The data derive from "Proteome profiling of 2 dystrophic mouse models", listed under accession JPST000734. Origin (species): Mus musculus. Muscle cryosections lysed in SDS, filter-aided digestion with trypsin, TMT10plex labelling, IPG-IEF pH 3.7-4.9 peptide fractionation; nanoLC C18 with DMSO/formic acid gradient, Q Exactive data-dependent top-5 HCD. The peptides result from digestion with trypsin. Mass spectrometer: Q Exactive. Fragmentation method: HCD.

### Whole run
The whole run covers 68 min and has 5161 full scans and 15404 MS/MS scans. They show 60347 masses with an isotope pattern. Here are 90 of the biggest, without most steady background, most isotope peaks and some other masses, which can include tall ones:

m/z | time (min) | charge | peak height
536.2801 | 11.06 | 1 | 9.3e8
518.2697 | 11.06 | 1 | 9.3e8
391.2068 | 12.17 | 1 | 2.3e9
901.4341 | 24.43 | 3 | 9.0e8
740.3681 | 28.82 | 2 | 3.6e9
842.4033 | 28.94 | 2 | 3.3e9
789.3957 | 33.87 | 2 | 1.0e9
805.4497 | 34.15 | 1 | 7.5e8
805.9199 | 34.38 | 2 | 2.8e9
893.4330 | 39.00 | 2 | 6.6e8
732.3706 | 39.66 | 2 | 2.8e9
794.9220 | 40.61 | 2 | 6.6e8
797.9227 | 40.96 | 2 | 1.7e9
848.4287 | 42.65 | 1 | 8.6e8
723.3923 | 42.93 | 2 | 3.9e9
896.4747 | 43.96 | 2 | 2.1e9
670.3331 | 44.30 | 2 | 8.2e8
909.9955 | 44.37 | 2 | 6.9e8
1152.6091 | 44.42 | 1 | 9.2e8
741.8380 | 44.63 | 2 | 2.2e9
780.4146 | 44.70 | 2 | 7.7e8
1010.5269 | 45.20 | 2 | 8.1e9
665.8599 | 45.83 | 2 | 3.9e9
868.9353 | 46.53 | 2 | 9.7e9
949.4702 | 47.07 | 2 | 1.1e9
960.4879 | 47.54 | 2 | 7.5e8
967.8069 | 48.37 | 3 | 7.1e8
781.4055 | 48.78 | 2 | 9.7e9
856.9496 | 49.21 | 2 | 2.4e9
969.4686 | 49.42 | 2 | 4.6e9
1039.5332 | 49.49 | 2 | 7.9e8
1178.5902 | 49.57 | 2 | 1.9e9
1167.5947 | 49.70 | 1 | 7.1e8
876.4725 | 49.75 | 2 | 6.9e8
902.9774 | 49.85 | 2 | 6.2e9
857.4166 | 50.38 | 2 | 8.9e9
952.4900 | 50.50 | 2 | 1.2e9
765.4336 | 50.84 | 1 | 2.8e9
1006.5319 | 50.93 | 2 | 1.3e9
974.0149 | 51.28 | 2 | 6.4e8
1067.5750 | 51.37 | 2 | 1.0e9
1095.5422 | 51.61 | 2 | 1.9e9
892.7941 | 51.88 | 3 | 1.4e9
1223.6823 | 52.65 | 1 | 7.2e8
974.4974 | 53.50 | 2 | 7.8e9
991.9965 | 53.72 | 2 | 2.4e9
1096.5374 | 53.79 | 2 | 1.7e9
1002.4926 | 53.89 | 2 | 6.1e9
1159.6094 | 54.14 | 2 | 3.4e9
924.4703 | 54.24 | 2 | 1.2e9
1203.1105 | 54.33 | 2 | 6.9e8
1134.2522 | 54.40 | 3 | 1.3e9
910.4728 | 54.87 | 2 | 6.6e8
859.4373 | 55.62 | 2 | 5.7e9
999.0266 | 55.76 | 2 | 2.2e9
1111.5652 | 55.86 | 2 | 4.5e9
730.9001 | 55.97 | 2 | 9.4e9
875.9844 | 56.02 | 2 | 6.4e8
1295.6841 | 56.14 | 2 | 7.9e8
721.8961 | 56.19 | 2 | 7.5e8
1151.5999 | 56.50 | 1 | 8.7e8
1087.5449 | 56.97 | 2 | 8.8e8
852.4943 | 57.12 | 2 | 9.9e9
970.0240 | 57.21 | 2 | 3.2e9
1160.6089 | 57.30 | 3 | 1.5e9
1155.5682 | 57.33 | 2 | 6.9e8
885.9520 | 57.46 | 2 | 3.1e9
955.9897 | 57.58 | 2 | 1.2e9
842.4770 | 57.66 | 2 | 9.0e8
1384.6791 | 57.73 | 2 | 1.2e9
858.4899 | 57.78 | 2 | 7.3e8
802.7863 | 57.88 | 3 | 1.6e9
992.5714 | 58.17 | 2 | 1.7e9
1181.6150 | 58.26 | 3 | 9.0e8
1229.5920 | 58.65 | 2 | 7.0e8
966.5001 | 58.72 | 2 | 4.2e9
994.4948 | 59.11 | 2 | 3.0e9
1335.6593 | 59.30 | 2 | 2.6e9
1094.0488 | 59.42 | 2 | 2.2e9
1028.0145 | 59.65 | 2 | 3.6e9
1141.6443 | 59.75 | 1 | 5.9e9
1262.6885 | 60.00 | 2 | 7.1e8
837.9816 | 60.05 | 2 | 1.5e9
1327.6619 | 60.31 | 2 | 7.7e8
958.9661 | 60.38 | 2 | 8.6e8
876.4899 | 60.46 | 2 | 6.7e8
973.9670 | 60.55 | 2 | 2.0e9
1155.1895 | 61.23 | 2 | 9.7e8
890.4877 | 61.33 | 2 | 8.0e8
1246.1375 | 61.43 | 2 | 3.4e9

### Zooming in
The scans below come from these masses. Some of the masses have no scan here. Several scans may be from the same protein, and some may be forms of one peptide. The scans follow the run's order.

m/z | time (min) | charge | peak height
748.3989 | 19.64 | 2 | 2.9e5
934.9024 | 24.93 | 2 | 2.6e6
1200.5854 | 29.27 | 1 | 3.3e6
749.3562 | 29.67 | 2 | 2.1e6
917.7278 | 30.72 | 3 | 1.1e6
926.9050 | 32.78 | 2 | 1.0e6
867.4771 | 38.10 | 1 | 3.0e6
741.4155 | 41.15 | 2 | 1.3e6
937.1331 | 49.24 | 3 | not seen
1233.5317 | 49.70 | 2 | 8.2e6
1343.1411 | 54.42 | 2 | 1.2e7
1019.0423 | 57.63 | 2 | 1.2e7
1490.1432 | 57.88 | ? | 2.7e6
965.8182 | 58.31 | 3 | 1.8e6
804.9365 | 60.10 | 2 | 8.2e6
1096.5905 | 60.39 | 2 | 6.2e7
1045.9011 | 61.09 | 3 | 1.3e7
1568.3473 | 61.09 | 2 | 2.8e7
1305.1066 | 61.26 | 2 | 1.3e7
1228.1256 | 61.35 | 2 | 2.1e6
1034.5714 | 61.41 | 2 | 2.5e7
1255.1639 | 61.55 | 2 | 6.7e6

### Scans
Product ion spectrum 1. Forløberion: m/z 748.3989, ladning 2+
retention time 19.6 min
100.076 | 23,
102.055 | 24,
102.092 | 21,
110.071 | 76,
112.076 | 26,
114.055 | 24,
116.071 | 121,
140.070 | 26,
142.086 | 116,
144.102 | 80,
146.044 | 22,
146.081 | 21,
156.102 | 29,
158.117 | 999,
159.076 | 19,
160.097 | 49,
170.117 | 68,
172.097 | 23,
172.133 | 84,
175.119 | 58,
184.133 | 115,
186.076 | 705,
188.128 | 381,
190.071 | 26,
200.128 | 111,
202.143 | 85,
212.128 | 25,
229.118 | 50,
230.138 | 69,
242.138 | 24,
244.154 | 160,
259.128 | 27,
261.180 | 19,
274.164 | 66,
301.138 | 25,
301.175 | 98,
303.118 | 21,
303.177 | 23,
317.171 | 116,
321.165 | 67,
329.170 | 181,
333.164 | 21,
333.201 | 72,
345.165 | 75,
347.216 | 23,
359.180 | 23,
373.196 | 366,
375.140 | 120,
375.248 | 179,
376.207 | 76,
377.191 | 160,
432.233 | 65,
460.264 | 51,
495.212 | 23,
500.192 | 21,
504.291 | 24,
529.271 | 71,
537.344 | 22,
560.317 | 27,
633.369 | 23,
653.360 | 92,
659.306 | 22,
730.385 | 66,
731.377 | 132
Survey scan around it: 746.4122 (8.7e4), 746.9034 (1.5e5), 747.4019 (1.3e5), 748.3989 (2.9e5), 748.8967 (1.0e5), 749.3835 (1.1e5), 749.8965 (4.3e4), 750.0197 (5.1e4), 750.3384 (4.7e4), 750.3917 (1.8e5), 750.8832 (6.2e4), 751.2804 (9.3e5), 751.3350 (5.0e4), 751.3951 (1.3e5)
Peptide call: no peptide assigned

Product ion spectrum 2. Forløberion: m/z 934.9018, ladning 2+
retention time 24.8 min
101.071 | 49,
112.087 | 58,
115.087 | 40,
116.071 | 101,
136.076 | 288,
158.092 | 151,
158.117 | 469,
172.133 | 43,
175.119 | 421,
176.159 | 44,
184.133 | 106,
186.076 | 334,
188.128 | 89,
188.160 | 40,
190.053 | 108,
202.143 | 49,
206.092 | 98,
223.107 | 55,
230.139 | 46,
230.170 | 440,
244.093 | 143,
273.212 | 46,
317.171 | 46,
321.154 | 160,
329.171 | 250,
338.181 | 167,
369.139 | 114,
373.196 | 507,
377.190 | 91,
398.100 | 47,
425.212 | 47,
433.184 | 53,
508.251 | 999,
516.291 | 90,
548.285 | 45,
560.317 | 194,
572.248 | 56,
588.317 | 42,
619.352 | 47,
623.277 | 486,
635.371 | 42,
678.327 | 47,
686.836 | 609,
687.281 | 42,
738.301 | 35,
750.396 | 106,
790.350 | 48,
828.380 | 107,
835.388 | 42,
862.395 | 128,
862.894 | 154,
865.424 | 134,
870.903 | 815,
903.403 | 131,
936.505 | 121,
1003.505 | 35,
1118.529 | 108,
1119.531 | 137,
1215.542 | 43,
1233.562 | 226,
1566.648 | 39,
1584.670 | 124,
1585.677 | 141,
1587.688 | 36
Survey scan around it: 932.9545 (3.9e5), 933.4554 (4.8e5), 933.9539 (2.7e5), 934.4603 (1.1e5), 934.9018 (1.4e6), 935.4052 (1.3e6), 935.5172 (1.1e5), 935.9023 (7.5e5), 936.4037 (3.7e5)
Peptide call: (ac)-M(ox)QDYNK(tmt)DDM(ox)SYR, probability 90%
Peaks accounted for:
175.119: y1+ +R
338.181: y2+ +Y
425.212: y3+ +S
572.248: y4+ +M(ox)
687.281: y5+ +D
190.053: b1+ +(ac)-M(ox)
158.092: y1-NH3+
321.154: y2-NH3+
508.251: y4-CH4SO+
623.277: y5-CH4SO+
738.301: y6-CH4SO+
369.139: b3-CH4SO+
1003.505: b6-CH4SO+
1118.529: b7-CH4SO+
1233.562: b8-CH4SO+
101.071: Imm-Q
112.087: Imm-R-NH3
136.076: Imm-Y
230.170: tag ion
1119.531: b7-CH4SO+ isotope

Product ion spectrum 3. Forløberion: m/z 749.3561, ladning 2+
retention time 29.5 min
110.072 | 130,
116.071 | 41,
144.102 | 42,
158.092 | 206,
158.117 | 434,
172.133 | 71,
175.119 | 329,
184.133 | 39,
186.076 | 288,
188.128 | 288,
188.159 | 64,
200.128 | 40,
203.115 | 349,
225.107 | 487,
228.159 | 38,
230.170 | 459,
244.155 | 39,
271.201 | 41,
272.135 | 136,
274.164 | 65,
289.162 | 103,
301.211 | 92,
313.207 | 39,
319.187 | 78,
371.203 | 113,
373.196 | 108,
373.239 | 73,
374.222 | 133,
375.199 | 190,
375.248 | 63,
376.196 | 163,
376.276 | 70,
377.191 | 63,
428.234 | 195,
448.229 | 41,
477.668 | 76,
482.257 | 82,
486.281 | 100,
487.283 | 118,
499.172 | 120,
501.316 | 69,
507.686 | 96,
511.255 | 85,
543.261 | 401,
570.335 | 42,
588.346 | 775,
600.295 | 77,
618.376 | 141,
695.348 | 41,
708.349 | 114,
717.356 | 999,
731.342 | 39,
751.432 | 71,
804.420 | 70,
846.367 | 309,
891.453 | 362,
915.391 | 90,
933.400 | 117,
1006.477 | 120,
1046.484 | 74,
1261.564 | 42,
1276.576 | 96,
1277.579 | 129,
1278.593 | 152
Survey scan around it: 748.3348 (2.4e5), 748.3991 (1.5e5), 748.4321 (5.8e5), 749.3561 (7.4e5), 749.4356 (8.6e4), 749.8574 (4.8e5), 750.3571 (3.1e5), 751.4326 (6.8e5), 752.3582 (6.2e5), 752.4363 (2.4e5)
Peptide call: (tmt)-M(ox)DDSTN(deam)SLVGGR, probability 99%
Peaks accounted for:
175.119: y1+ +R
289.162: y3+ +GG
501.316: y5+ +LV
588.346: y6+ +S
804.420: y8+ +TN(deam)
891.453: y9+ +S
1006.477: y10+ +D
158.092: y1-NH3+
272.135: y3-NH3+
371.203: y4-NH3+
570.335: y6-H2O+
428.234: b2-CH4SO+
543.261: b3-CH4SO+
731.342: b5-CH4SO+
846.367: b6-CH4SO+
933.400: b7-CH4SO+
1046.484: b8-CH4SO+
717.356: precursor-CH4SO++
230.170: tag ion

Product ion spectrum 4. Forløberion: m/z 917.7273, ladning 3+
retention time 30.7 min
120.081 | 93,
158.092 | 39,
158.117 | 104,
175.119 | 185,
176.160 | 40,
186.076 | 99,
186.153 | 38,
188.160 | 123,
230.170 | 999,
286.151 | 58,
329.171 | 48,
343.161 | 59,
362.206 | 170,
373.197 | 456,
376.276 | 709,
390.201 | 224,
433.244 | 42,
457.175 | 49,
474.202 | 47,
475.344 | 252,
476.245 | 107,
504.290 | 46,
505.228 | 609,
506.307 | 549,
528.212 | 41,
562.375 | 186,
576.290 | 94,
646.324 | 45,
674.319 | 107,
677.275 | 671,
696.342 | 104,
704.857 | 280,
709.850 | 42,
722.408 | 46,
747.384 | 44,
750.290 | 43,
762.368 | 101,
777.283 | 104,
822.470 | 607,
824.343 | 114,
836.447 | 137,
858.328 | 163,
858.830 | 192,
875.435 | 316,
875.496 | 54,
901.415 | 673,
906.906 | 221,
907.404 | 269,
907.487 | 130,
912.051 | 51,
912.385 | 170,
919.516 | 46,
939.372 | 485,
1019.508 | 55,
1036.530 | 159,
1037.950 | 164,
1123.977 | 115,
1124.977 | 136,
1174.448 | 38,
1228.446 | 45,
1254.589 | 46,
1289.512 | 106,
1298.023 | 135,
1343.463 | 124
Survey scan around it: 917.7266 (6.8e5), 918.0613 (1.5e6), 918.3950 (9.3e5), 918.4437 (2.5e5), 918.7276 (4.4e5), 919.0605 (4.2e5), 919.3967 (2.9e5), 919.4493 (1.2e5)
Peptide call: (tmt)-C(cam)DGDFDC(cam)EDRTDEANC(cam)SVK(tmt), probability 99%
Peaks accounted for:
376.276: y1+ +K(tmt)
475.344: y2+ +V
562.375: y3+ +S
722.408: y4+ +C(cam)
836.447: y5+ +N
907.487: y6+ +A
1036.530: y7+ +E
704.857: y10++ +RTD
762.368: y11++ +D
906.906: y13++ +C(cam)E
1037.950: y15++ +FD
1123.977: y17++ +GD
390.201: b1+ +(tmt)-C(cam)
505.228: b2+ +D
677.275: b4+ +GD
824.343: b5+ +F
939.372: b6+ +D
1228.446: b8+ +C(cam)E
1343.463: b9+ +D
750.290: b10++ +R
858.328: b12++ +TD
1019.508: y7-NH3+
696.342: y10-NH3++
362.206: a1+
912.051: precursor-NH3+++
120.081: Imm-F
230.170: tag ion
858.830: b12++ isotope
907.404: y13++ isotope

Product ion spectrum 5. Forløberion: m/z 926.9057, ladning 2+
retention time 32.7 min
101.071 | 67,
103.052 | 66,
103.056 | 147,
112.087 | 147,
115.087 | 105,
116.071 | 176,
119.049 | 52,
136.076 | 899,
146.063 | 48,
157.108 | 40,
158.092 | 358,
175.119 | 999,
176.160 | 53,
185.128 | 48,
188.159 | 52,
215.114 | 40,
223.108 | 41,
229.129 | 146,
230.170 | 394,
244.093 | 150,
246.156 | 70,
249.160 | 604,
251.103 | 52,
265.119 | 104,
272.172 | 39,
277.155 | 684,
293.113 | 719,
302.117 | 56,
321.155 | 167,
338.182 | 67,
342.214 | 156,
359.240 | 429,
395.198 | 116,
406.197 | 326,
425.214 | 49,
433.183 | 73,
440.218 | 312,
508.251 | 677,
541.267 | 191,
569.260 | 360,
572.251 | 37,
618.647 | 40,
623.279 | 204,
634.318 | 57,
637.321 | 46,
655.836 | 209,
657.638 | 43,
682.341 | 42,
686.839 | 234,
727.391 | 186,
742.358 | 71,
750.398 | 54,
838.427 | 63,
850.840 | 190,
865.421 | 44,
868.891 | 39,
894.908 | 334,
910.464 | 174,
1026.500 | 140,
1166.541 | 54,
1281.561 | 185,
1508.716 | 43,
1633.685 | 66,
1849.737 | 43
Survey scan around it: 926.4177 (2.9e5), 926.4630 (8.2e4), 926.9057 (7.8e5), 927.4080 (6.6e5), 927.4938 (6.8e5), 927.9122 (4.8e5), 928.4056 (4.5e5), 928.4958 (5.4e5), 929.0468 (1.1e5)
Compared with scan 2, this peptide measures about 15.99 Da lighter. The peaks in common include that scan's y1+, y2+, y3+ and y4+.
Peptide call: (ac)-MQDYNK(tmt)DDM(ox)SYR, probability 99%
Peaks accounted for:
175.119: y1+ +R
338.182: y2+ +Y
425.214: y3+ +S
572.251: y4+ +M(ox)
302.117: b2+ +(ac)-MQ
1166.541: b7+
1281.561: b8+ +D
157.108: y1-H2O+
158.092: y1-NH3+
321.155: y2-NH3+
508.251: y4-CH4SO+
623.279: y5-CH4SO+
146.063: a1+
894.908: precursor-CH4SO++
750.398: int DYNK(tmt)
101.071: Imm-Q
112.087: Imm-R-NH3
136.076: Imm-Y
230.170: tag ion

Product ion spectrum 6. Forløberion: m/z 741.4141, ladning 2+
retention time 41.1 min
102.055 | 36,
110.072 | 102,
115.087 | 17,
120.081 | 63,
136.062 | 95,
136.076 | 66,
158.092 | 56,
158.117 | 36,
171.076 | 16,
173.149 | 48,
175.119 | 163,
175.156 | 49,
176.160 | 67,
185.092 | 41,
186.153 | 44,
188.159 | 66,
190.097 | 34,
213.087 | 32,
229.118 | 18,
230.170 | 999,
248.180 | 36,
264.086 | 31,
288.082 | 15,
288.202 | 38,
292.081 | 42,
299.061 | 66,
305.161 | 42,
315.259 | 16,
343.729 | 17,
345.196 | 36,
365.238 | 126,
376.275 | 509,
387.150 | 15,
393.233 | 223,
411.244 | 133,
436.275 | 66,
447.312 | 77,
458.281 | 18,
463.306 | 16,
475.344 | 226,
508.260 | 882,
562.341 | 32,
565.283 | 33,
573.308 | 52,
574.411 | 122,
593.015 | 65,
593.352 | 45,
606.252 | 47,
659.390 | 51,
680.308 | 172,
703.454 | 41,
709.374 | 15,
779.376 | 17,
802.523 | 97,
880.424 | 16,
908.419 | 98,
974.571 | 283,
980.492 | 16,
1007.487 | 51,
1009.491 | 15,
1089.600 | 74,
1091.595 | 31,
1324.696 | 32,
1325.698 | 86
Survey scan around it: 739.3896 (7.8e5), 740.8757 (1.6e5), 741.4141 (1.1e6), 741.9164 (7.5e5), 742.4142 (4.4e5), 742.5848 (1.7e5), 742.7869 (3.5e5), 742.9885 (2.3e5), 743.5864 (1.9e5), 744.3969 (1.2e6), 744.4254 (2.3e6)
Peptide call: (tmt)-YN(deam)GDVEVVK(tmt), probability 99%
Peaks accounted for:
376.275: y1+ +K(tmt)
475.344: y2+ +V
574.411: y3+ +V
703.454: y4+ +E
802.523: y5+ +V
974.571: y7+ +GD
1089.600: y8+ +N(deam)
393.233: b1+ +(tmt)-Y
508.260: b2+ +N(deam)
565.283: b3+ +G
680.308: b4+ +D
779.376: b5+ +V
908.419: b6+ +E
1007.487: b7+ +V
365.238: a1+
880.424: a6+
229.118: int VE
288.082: int N(deam)GD
387.150: int N(deam)GDV
102.055: Imm-E
136.076: Imm-Y
230.170: tag ion

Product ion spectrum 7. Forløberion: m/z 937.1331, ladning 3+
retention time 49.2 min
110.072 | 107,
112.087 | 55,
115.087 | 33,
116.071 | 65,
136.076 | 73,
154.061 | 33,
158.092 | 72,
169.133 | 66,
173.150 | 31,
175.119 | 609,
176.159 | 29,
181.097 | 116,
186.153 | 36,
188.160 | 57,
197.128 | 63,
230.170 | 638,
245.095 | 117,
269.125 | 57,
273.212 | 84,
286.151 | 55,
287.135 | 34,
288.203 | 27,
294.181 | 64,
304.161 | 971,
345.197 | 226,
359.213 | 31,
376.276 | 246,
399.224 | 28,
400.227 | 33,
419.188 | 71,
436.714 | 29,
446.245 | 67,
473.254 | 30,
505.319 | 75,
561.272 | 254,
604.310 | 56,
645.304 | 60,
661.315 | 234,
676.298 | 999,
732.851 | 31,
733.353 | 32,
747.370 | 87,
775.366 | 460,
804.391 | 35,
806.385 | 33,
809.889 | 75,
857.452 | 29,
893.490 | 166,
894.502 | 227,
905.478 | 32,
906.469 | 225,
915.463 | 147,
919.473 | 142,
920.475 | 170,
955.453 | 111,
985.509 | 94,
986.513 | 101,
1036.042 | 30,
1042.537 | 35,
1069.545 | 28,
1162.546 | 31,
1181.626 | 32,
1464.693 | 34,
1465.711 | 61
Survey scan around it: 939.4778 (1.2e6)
Peptide call: (tmt)-DTDDVPM(ox)ILVGNK(tmt)C(cam)DLEDER with an M+1 precursor, probability 98%
Peaks accounted for:
175.119: y1+ +R
304.161: y2+ +E
419.188: y3+ +D
661.315: y5+ +LE
1464.693: y10+
732.851: y10++
345.197: b1+ +(tmt)-D
446.245: b2+ +T
561.272: b3+ +D
676.298: b4+ +D
775.366: b5+ +V
158.092: y1-NH3+
286.151: y2-H2O+
287.135: y2-NH3+
955.453: b7-CH4SO+
1181.626: b9-CH4SO+
747.370: a5+
915.463: precursor-CH4SO+++
169.133: int VP-CO
197.128: int VP
245.095: int PM(ox)
112.087: Imm-R-NH3
230.170: tag ion
733.353: y10++ isotope

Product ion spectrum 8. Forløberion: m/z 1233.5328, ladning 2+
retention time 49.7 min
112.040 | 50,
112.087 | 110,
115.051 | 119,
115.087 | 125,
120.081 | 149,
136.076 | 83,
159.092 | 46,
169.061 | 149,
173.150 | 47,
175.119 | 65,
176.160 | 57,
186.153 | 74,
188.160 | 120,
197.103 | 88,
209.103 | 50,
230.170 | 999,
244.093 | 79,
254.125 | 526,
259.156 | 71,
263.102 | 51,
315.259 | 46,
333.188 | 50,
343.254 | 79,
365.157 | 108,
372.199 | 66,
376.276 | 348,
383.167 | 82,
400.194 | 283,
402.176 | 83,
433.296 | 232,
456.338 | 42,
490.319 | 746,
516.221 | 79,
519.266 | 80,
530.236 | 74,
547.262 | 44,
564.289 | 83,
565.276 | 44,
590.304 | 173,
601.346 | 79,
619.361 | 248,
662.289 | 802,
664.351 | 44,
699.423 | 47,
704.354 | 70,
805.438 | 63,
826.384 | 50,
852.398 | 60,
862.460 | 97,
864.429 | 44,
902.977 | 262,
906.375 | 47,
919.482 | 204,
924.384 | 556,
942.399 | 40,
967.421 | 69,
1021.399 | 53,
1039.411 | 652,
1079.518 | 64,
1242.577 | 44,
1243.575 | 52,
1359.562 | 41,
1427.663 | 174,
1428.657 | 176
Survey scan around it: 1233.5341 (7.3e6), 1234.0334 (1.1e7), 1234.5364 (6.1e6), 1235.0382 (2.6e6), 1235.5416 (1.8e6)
Peptide call: (ac)-SGGRFDFDDGGAYC(cam)GGWEGGK(tmt), probability 99%
Peaks accounted for:
376.276: y1+ +K(tmt)
433.296: y2+ +G
490.319: y3+ +G
619.361: y4+ +E
805.438: y5+ +W
862.460: y6+ +G
919.482: y7+ +G
1079.518: y8+ +C(cam)
1242.577: y9+ +Y
1427.663: y12+ +GGA
244.093: b3+ +(ac)-SGG
400.194: b4+ +R
547.262: b5+ +F
662.289: b6+ +D
924.384: b8+ +FD
1039.411: b9+ +D
601.346: y4-H2O+
169.061: b2-H2O+
383.167: b4-NH3+
530.236: b5-NH3+
906.375: b8-H2O+
1021.399: b9-H2O+
372.199: a4+
519.266: a5+
115.051: int GG
263.102: int FD
112.087: Imm-R-NH3
120.081: Imm-F
136.076: Imm-Y
159.092: Imm-W
230.170: tag ion
1243.575: y9+ isotope
1428.657: y12+ isotope

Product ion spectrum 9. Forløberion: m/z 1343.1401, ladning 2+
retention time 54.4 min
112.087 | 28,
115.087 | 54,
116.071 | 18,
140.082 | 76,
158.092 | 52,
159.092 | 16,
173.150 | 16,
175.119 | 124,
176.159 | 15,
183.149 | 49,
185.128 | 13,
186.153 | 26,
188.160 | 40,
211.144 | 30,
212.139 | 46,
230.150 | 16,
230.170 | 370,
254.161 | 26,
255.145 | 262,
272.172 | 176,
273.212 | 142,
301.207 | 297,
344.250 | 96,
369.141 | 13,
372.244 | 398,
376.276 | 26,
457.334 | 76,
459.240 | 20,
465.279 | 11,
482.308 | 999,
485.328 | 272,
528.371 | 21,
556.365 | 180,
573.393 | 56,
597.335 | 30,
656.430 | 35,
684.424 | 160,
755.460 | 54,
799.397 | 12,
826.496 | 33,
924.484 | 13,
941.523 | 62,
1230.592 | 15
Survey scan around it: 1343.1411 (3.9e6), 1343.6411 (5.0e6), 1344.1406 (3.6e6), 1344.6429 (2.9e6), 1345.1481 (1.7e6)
Peptide call: (tmt)-AALAQAADC(cam)EVEQWNSDDPIPR, probability 99%
Peaks accounted for:
175.119: y1+ +R
272.172: y2+ +P
482.308: y4+ +PI
597.335: y5+ +D
799.397: y7+ +SD
301.207: b1+ +(tmt)-A
372.244: b2+ +A
485.328: b3+ +L
556.365: b4+ +A
684.424: b5+ +Q
755.460: b6+ +A
826.496: b7+ +A
941.523: b8+ +D
1230.592: b10+ +C(cam)E
158.092: y1-NH3+
254.161: y2-H2O+
255.145: y2-NH3+
465.279: y4-NH3+
273.212: a1+
344.250: a2+
457.334: a3+
528.371: a4+
656.430: a5+
183.149: int PI-CO
185.128: int AL
211.144: int PI
112.087: Imm-R-NH3
159.092: Imm-W
230.170: tag ion

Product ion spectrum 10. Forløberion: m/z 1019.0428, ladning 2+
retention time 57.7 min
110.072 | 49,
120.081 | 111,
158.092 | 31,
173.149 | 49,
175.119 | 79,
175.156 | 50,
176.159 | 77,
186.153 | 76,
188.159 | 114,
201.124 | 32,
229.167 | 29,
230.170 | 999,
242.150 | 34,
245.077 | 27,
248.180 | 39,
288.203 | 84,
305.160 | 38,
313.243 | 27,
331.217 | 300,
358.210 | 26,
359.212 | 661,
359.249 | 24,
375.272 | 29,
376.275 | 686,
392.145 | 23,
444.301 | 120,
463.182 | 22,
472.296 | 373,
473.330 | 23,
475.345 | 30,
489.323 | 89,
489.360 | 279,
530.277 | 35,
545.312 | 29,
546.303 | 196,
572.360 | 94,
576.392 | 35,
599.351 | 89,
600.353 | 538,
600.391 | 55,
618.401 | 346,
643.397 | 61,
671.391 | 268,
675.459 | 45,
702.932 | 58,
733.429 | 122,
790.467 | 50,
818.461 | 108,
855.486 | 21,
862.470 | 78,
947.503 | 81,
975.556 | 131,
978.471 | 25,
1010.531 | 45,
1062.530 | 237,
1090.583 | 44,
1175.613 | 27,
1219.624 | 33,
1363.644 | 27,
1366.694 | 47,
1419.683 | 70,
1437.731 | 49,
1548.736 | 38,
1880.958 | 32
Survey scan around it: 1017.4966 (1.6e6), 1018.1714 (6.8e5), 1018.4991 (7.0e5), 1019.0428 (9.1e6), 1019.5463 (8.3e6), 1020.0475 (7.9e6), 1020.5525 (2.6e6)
Peptide call: (tmt)-ELQAFEN(deam)IEDEIK(tmt), probability 99%
Peaks accounted for:
376.275: y1+ +K(tmt)
489.360: y2+ +I
618.401: y3+ +E
733.429: y4+ +D
862.470: y5+ +E
975.556: y6+ +I
1090.583: y7+ +N(deam)
1219.624: y8+ +E
1366.694: y9+ +F
1437.731: y10+ +A
359.212: b1+ +(tmt)-E
472.296: b2+ +L
600.353: b3+ +Q
671.391: b4+ +A
818.461: b5+ +F
947.503: b6+ +E
1062.530: b7+ +N(deam)
1175.613: b8+ +I
1419.683: b10+ +ED
1548.736: b11+ +E
359.249: y1-NH3+
600.391: y3-H2O+
331.217: a1+
444.301: a2+
572.360: a3+
643.397: a4+
790.467: a5+
1010.531: precursor-NH3++
242.150: int LQ
245.077: int EN(deam)
392.145: int FEN(deam)
463.182: int AFEN(deam)
120.081: Imm-F
230.170: tag ion

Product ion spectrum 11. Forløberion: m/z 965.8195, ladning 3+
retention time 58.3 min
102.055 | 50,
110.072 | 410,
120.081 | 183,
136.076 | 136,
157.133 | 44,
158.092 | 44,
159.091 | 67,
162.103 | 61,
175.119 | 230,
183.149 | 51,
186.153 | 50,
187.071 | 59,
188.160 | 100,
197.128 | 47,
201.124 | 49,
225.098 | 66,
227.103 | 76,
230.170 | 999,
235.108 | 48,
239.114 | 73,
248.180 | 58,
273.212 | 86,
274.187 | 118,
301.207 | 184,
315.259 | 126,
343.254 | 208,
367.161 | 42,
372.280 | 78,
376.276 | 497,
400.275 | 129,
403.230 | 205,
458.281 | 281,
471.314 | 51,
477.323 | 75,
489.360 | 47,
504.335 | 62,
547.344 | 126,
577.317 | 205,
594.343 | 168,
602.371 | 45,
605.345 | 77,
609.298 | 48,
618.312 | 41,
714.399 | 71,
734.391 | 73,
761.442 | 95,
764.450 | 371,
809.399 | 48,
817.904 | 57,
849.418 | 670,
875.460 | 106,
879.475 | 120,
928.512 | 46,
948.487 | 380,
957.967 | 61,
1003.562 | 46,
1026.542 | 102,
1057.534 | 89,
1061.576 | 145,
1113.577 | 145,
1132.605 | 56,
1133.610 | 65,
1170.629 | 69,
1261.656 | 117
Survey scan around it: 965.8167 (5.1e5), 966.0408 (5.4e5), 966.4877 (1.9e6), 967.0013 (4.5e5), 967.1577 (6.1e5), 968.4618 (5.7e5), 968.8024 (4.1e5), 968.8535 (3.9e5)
Peptide call: (tmt)-IDFEDVIAEPEGTHSFDGIW(diox)K(tmt), probability 90%
Peaks accounted for:
376.276: y1+ +K(tmt)
594.343: y2+ +W(diox)
764.450: y4+ +GI
879.475: y5+ +D
1026.542: y6+ +F
1113.577: y7+ +S
817.904: y12++
343.254: b1+ +(tmt)-I
458.281: b2+ +D
605.345: b3+ +F
734.391: b4+ +E
849.418: b5+ +D
948.487: b6+ +V
1061.576: b7+ +I
1132.605: b8+ +A
1261.656: b9+ +E
577.317: y2-NH3+
315.259: a1+
187.071: int EG
225.098: int HS
227.103: int EP
235.108: int SF
239.114: int TH
102.055: Imm-E
110.072: Imm-H
120.081: Imm-F
159.091: Imm-W
230.170: tag ion
1133.610: b8+ isotope

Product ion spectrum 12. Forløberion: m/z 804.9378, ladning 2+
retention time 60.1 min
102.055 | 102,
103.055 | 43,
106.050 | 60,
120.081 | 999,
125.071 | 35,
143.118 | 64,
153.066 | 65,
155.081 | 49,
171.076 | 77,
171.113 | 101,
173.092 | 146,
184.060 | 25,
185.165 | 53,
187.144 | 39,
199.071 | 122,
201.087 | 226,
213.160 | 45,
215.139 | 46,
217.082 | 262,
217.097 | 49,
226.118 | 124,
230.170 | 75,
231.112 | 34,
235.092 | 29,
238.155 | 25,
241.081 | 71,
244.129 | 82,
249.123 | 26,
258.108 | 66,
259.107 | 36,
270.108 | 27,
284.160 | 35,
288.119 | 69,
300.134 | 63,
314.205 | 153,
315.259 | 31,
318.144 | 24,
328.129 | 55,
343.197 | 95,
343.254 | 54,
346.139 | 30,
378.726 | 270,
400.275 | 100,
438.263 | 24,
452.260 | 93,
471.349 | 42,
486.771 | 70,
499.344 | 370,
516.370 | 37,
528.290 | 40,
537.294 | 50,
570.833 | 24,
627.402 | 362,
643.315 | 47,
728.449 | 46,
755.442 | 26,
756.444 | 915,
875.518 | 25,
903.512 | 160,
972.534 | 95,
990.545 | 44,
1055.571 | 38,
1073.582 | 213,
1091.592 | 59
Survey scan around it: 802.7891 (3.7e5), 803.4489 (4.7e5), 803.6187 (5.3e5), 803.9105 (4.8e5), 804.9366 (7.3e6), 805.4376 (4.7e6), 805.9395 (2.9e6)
Peptide call: no reliable match

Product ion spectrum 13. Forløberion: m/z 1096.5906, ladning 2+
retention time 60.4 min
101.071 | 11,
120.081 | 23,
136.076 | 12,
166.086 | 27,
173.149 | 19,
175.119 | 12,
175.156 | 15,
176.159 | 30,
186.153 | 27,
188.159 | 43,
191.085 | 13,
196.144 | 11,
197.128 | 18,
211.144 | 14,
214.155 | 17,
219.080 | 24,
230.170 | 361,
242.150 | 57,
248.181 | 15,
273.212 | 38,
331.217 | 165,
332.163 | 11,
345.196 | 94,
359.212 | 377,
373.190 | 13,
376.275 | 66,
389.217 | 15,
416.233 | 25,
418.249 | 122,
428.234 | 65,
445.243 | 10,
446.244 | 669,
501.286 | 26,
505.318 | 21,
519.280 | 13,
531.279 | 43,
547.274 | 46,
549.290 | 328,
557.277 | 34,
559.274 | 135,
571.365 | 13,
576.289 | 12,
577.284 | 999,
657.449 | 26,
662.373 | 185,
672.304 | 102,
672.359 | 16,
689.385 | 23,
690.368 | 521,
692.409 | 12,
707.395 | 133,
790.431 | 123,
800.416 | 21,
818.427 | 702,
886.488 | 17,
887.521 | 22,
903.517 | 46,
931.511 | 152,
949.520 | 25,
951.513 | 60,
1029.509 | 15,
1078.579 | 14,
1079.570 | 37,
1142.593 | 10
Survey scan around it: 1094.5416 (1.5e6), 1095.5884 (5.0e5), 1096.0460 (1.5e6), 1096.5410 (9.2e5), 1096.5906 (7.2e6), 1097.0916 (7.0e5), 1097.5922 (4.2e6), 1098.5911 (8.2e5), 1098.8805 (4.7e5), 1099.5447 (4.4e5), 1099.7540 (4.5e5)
Peptide call: (tmt)-DPDDFPLLVPYWEK(tmt), probability 55%
Peaks accounted for:
376.275: y1+ +K(tmt)
505.318: y2+ +E
951.513: y5+ +PYW
345.196: b1+ +(tmt)-D
557.277: b3+ +PD
672.304: b4+ +D
1029.509: b7+ +FPL
1142.593: b8+ +L
120.081: Imm-F
136.076: Imm-Y
230.170: tag ion

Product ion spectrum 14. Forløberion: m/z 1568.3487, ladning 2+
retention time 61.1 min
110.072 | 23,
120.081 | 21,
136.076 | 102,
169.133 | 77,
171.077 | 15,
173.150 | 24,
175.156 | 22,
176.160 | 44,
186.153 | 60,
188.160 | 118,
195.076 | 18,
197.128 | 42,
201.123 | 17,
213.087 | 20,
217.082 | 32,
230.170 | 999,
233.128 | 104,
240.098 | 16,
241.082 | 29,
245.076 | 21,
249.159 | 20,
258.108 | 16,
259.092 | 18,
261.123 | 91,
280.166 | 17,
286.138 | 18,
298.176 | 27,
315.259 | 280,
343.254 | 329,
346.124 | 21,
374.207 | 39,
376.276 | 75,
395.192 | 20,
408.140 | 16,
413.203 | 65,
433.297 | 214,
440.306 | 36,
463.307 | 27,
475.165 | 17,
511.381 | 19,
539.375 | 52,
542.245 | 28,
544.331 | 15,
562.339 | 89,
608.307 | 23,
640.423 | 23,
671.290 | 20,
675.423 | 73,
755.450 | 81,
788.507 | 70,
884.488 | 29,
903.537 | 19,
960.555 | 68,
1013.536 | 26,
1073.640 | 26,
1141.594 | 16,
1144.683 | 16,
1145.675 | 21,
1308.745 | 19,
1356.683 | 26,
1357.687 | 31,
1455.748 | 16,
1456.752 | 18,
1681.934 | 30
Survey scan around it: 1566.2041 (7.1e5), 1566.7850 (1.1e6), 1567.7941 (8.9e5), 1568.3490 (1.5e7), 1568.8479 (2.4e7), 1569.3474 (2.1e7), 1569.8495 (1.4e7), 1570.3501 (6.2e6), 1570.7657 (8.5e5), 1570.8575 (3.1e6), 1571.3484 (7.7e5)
Peptide call: (tmt)-IPVTDEEQTNVPYIYAIGDILEGK(tmt), probability 99%
Peaks accounted for:
376.276: y1+ +K(tmt)
433.297: y2+ +G
562.339: y3+ +E
675.423: y4+ +L
788.507: y5+ +I
903.537: y6+ +D
960.555: y7+ +G
1073.640: y8+ +I
1144.683: y9+ +A
343.254: b1+ +(tmt)-I
440.306: b2+ +P
539.375: b3+ +V
640.423: b4+ +T
755.450: b5+ +D
884.488: b6+ +E
1013.536: b7+ +E
1141.594: b8+ +Q
1356.683: b10+ +TN
1455.748: b11+ +V
544.331: y3-H2O+
315.259: a1+
511.381: a3+
169.133: int PV-CO
197.128: int PV
201.123: int VT
217.082: int TD
233.128: int PY-CO
240.098: int EQ-H2O
241.082: int EE-H2O
245.076: int DE
258.108: int EQ
259.092: int EE
261.123: int PY
280.166: int PVT-H2O
286.138: int IGD
298.176: int PVT
346.124: int TDE
374.207: int PYI
413.203: int PVTD
475.165: int TDEE
542.245: int PVTDE
608.307: int PYIYA
671.290: int PVTDEE
136.076: Imm-Y
230.170: tag ion
1357.687: b10+ isotope
1456.752: b11+ isotope

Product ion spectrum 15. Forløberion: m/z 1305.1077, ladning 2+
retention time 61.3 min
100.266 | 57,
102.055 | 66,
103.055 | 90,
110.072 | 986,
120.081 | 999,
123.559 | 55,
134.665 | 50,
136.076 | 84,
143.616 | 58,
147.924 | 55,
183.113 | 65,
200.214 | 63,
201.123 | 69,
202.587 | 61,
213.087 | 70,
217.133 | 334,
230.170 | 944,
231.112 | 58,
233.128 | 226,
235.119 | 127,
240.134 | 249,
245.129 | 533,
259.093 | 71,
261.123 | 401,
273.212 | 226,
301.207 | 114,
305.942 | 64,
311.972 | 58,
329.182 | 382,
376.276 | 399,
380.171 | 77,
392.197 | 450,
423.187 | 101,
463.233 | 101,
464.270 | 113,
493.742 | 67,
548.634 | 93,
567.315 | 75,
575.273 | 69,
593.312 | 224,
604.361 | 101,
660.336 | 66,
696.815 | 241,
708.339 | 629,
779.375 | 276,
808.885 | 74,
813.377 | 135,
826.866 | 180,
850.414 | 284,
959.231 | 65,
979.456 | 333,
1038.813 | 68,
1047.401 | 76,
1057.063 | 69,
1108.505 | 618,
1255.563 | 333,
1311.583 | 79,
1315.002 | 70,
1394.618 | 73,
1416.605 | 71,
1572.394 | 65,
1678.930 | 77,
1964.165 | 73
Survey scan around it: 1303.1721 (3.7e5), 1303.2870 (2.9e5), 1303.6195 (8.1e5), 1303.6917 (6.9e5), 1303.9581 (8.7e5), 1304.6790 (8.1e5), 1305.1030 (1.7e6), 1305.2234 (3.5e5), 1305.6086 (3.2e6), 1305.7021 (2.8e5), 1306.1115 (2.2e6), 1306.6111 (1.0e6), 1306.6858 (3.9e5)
Peptide call: (tmt)-AYEDAAEEFHPYIPFFATFD, probability 99%
Peaks accounted for:
301.207: b1+ +(tmt)-A
464.270: b2+ +Y
593.312: b3+ +E
708.339: b4+ +D
779.375: b5+ +A
850.414: b6+ +A
979.456: b7+ +E
1108.505: b8+ +E
1255.563: b9+ +F
696.815: b10++ +H
826.866: b12++ +PY
273.212: a1+
217.133: int PF-CO
233.128: int PY-CO
235.119: int HP
245.129: int PF
259.093: int EE
261.123: int PY
392.197: int PFF
463.233: int PFFA
102.055: Imm-E
110.072: Imm-H
120.081: Imm-F
136.076: Imm-Y
230.170: tag ion

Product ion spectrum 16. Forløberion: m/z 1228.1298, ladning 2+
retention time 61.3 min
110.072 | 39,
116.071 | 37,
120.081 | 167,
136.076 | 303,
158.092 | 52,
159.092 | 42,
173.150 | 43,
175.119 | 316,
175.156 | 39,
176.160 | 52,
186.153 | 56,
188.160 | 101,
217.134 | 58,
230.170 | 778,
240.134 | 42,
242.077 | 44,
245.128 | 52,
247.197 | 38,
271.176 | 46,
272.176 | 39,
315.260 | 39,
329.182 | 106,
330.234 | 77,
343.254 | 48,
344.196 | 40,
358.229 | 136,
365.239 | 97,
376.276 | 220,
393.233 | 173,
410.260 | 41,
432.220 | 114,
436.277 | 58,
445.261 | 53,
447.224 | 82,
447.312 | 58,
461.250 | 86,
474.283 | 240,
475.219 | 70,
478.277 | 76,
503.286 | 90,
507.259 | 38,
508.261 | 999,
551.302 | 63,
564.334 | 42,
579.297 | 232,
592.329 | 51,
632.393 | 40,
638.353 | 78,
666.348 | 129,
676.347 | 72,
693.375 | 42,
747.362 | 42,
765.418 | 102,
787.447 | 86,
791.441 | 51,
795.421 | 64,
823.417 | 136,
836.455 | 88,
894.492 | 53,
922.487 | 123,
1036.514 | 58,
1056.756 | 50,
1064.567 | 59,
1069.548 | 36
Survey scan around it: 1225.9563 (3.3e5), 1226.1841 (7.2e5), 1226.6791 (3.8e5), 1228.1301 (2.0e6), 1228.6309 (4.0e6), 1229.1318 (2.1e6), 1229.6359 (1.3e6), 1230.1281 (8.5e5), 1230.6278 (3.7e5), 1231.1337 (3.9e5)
Peptide call: (tmt)-YDAPFVFAEVNADVVDWIR, probability 99%
Peaks accounted for:
175.119: y1+ +R
474.283: y3+ +WI
787.447: y6+ +VVD
393.233: b1+ +(tmt)-Y
508.261: b2+ +D
579.297: b3+ +A
676.347: b4+ +P
823.417: b5+ +F
922.487: b6+ +V
1069.548: b7+ +F
158.092: y1-NH3+
271.176: y2-NH3+
365.239: a1+
551.302: a3+
795.421: a5+
894.492: a6+
217.134: int PF-CO
245.128: int PF
344.196: int PFV
447.224: int VFAE
120.081: Imm-F
136.076: Imm-Y
159.092: Imm-W
230.170: tag ion

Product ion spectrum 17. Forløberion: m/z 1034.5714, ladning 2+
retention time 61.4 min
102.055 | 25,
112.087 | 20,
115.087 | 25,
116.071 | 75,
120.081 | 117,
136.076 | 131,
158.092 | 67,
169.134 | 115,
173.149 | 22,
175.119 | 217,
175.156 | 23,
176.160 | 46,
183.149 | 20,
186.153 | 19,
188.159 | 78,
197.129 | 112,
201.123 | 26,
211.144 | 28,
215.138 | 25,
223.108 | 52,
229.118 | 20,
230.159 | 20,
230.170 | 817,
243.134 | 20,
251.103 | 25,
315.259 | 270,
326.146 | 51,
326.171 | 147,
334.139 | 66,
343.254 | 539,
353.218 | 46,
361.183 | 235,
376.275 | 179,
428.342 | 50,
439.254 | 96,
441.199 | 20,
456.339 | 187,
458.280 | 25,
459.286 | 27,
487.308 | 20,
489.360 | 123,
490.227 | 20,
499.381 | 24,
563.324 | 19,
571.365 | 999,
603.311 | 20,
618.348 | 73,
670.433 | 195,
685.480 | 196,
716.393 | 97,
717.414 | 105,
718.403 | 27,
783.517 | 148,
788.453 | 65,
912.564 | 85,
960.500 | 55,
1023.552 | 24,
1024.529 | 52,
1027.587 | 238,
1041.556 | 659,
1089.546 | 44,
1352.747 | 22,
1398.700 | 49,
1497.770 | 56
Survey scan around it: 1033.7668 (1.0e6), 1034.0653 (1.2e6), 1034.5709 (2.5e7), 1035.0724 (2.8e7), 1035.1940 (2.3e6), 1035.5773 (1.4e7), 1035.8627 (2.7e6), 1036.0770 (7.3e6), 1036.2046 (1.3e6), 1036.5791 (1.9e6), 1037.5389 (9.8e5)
Peptide call: (tmt)-LLDVLEDPVELIEGER, probability 99%
Peaks accounted for:
175.119: y1+ +R
361.183: y3+ +GE
490.227: y4+ +E
603.311: y5+ +I
716.393: y6+ +L
1041.556: y9+ +PVE
1398.700: y12+ +LED
1497.770: y13+ +V
343.254: b1+ +(tmt)-L
456.339: b2+ +L
571.365: b3+ +D
670.433: b4+ +V
783.517: b5+ +L
912.564: b6+ +E
1027.587: b7+ +D
1352.747: b10+ +PVE
158.092: y1-NH3+
1023.552: y9-H2O+
1024.529: y9-NH3+
315.259: a1+
428.342: a2+
169.134: int PV-CO
197.129: int PV
201.123: int LD-CO
215.138: int LE-CO
229.118: int LD
243.134: int LE
326.171: int PVE
439.254: int PVEL
441.199: int EDPV
102.055: Imm-E
112.087: Imm-R-NH3
230.170: tag ion

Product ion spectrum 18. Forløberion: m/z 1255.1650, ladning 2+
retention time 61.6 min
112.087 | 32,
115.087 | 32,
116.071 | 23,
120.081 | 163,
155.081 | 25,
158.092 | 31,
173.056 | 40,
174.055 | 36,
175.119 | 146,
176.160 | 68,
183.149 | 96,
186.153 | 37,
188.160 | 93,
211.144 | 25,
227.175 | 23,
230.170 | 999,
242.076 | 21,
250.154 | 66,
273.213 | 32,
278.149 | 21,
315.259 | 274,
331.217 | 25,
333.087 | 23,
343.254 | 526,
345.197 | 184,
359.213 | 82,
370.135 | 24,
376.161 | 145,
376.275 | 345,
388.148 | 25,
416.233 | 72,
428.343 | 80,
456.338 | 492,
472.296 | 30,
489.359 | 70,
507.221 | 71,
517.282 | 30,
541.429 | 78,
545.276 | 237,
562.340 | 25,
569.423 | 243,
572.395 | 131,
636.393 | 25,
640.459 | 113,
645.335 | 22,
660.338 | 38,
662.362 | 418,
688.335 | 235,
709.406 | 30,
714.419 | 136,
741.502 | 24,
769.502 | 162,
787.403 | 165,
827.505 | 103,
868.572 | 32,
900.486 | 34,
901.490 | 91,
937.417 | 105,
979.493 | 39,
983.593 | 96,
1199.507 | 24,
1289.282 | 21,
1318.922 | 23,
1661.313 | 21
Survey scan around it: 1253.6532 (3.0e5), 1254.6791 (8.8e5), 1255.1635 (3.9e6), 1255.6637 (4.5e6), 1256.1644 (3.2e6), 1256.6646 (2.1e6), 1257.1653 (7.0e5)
Peptide call: (tmt)-LLLAEVDTLLFDC(cam)DGVLW(diox)R, probability 90%
Peaks accounted for:
175.119: y1+ +R
662.362: y5+
937.417: y7+ +C(cam)D
1199.507: y9+ +FD
343.254: b1+ +(tmt)-L
456.338: b2+ +L
569.423: b3+ +L
640.459: b4+ +A
769.502: b5+ +E
868.572: b6+ +V
983.593: b7+ +D
158.092: y1-NH3+
376.161: y2-NH3+
645.335: y5-NH3+
315.259: a1+
428.343: a2+
541.429: a3+
741.502: a5+
173.056: int DG
227.175: int LL
333.087: int C(cam)DG
112.087: Imm-R-NH3
120.081: Imm-F
230.170: tag ion

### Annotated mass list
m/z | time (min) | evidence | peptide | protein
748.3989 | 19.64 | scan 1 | unknown | -
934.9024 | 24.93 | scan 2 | (ac)-M(ox)QDYNK(tmt)DDM(ox)SYR | Lmo7
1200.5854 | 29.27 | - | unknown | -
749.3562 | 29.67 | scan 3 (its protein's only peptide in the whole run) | (tmt)-M(ox)DDSTN(deam)SLVGGR | Stbd1 (rests on one peptide)
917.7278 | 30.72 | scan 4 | (tmt)-C(cam)DGDFDC(cam)EDRTDEANC(cam)SVK(tmt) | Hspg2
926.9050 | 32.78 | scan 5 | (ac)-MQDYNK(tmt)DDM(ox)SYR | Lmo7
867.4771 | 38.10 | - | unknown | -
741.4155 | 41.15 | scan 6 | (tmt)-YN(deam)GDVEVVK(tmt) | Lmo7
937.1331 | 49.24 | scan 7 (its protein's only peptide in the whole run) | (tmt)-DTDDVPM(ox)ILVGNK(tmt)C(cam)DLEDER with an M+1 precursor | Rap1b (rests on one peptide)
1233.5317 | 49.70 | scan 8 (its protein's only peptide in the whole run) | (ac)-SGGRFDFDDGGAYC(cam)GGWEGGK(tmt) | Jph2 (rests on one peptide)
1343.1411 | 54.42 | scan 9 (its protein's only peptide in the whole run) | (tmt)-AALAQAADC(cam)EVEQWNSDDPIPR | Grhpr (rests on one peptide)
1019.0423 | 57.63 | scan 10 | (tmt)-ELQAFEN(deam)IEDEIK(tmt) | Casq1
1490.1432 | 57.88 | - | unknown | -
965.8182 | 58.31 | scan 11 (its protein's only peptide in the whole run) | (tmt)-IDFEDVIAEPEGTHSFDGIW(diox)K(tmt) | Cav1 (rests on one peptide)
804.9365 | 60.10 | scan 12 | unknown | -
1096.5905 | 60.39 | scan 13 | (tmt)-DPDDFPLLVPYWEK(tmt) (uncertain) | Casq1, if the peptide is right
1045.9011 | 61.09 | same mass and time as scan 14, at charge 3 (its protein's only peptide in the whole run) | (tmt)-IPVTDEEQTNVPYIYAIGDILEGK(tmt) | Txnrd1 (rests on one peptide)
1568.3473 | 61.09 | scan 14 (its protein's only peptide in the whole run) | (tmt)-IPVTDEEQTNVPYIYAIGDILEGK(tmt) | Txnrd1 (rests on one peptide)
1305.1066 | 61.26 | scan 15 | (tmt)-AYEDAAEEFHPYIPFFATFD | Casq1
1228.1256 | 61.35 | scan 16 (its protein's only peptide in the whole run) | (tmt)-YDAPFVFAEVNADVVDWIR | Tgm2 (rests on one peptide)
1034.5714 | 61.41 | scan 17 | (tmt)-LLDVLEDPVELIEGER | Casq1
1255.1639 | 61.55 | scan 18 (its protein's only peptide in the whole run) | (tmt)-LLLAEVDTLLFDC(cam)DGVLW(diox)R | Pgp (rests on one peptide)

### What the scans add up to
- Scans 2, 5 and 6: 2 peptides of LIM domain only 7 (Lmo7, A0AAQ4VMW3). These scans cover residues 234-245 and 934-942 of its 1713 residues.
- Scans 10, 15 and 17: 3 peptides of Calsequestrin-1 (Casq1, O09165). These scans cover residues 153-181 and 196-215 of its 405 residues. Scan 13 may belong here too.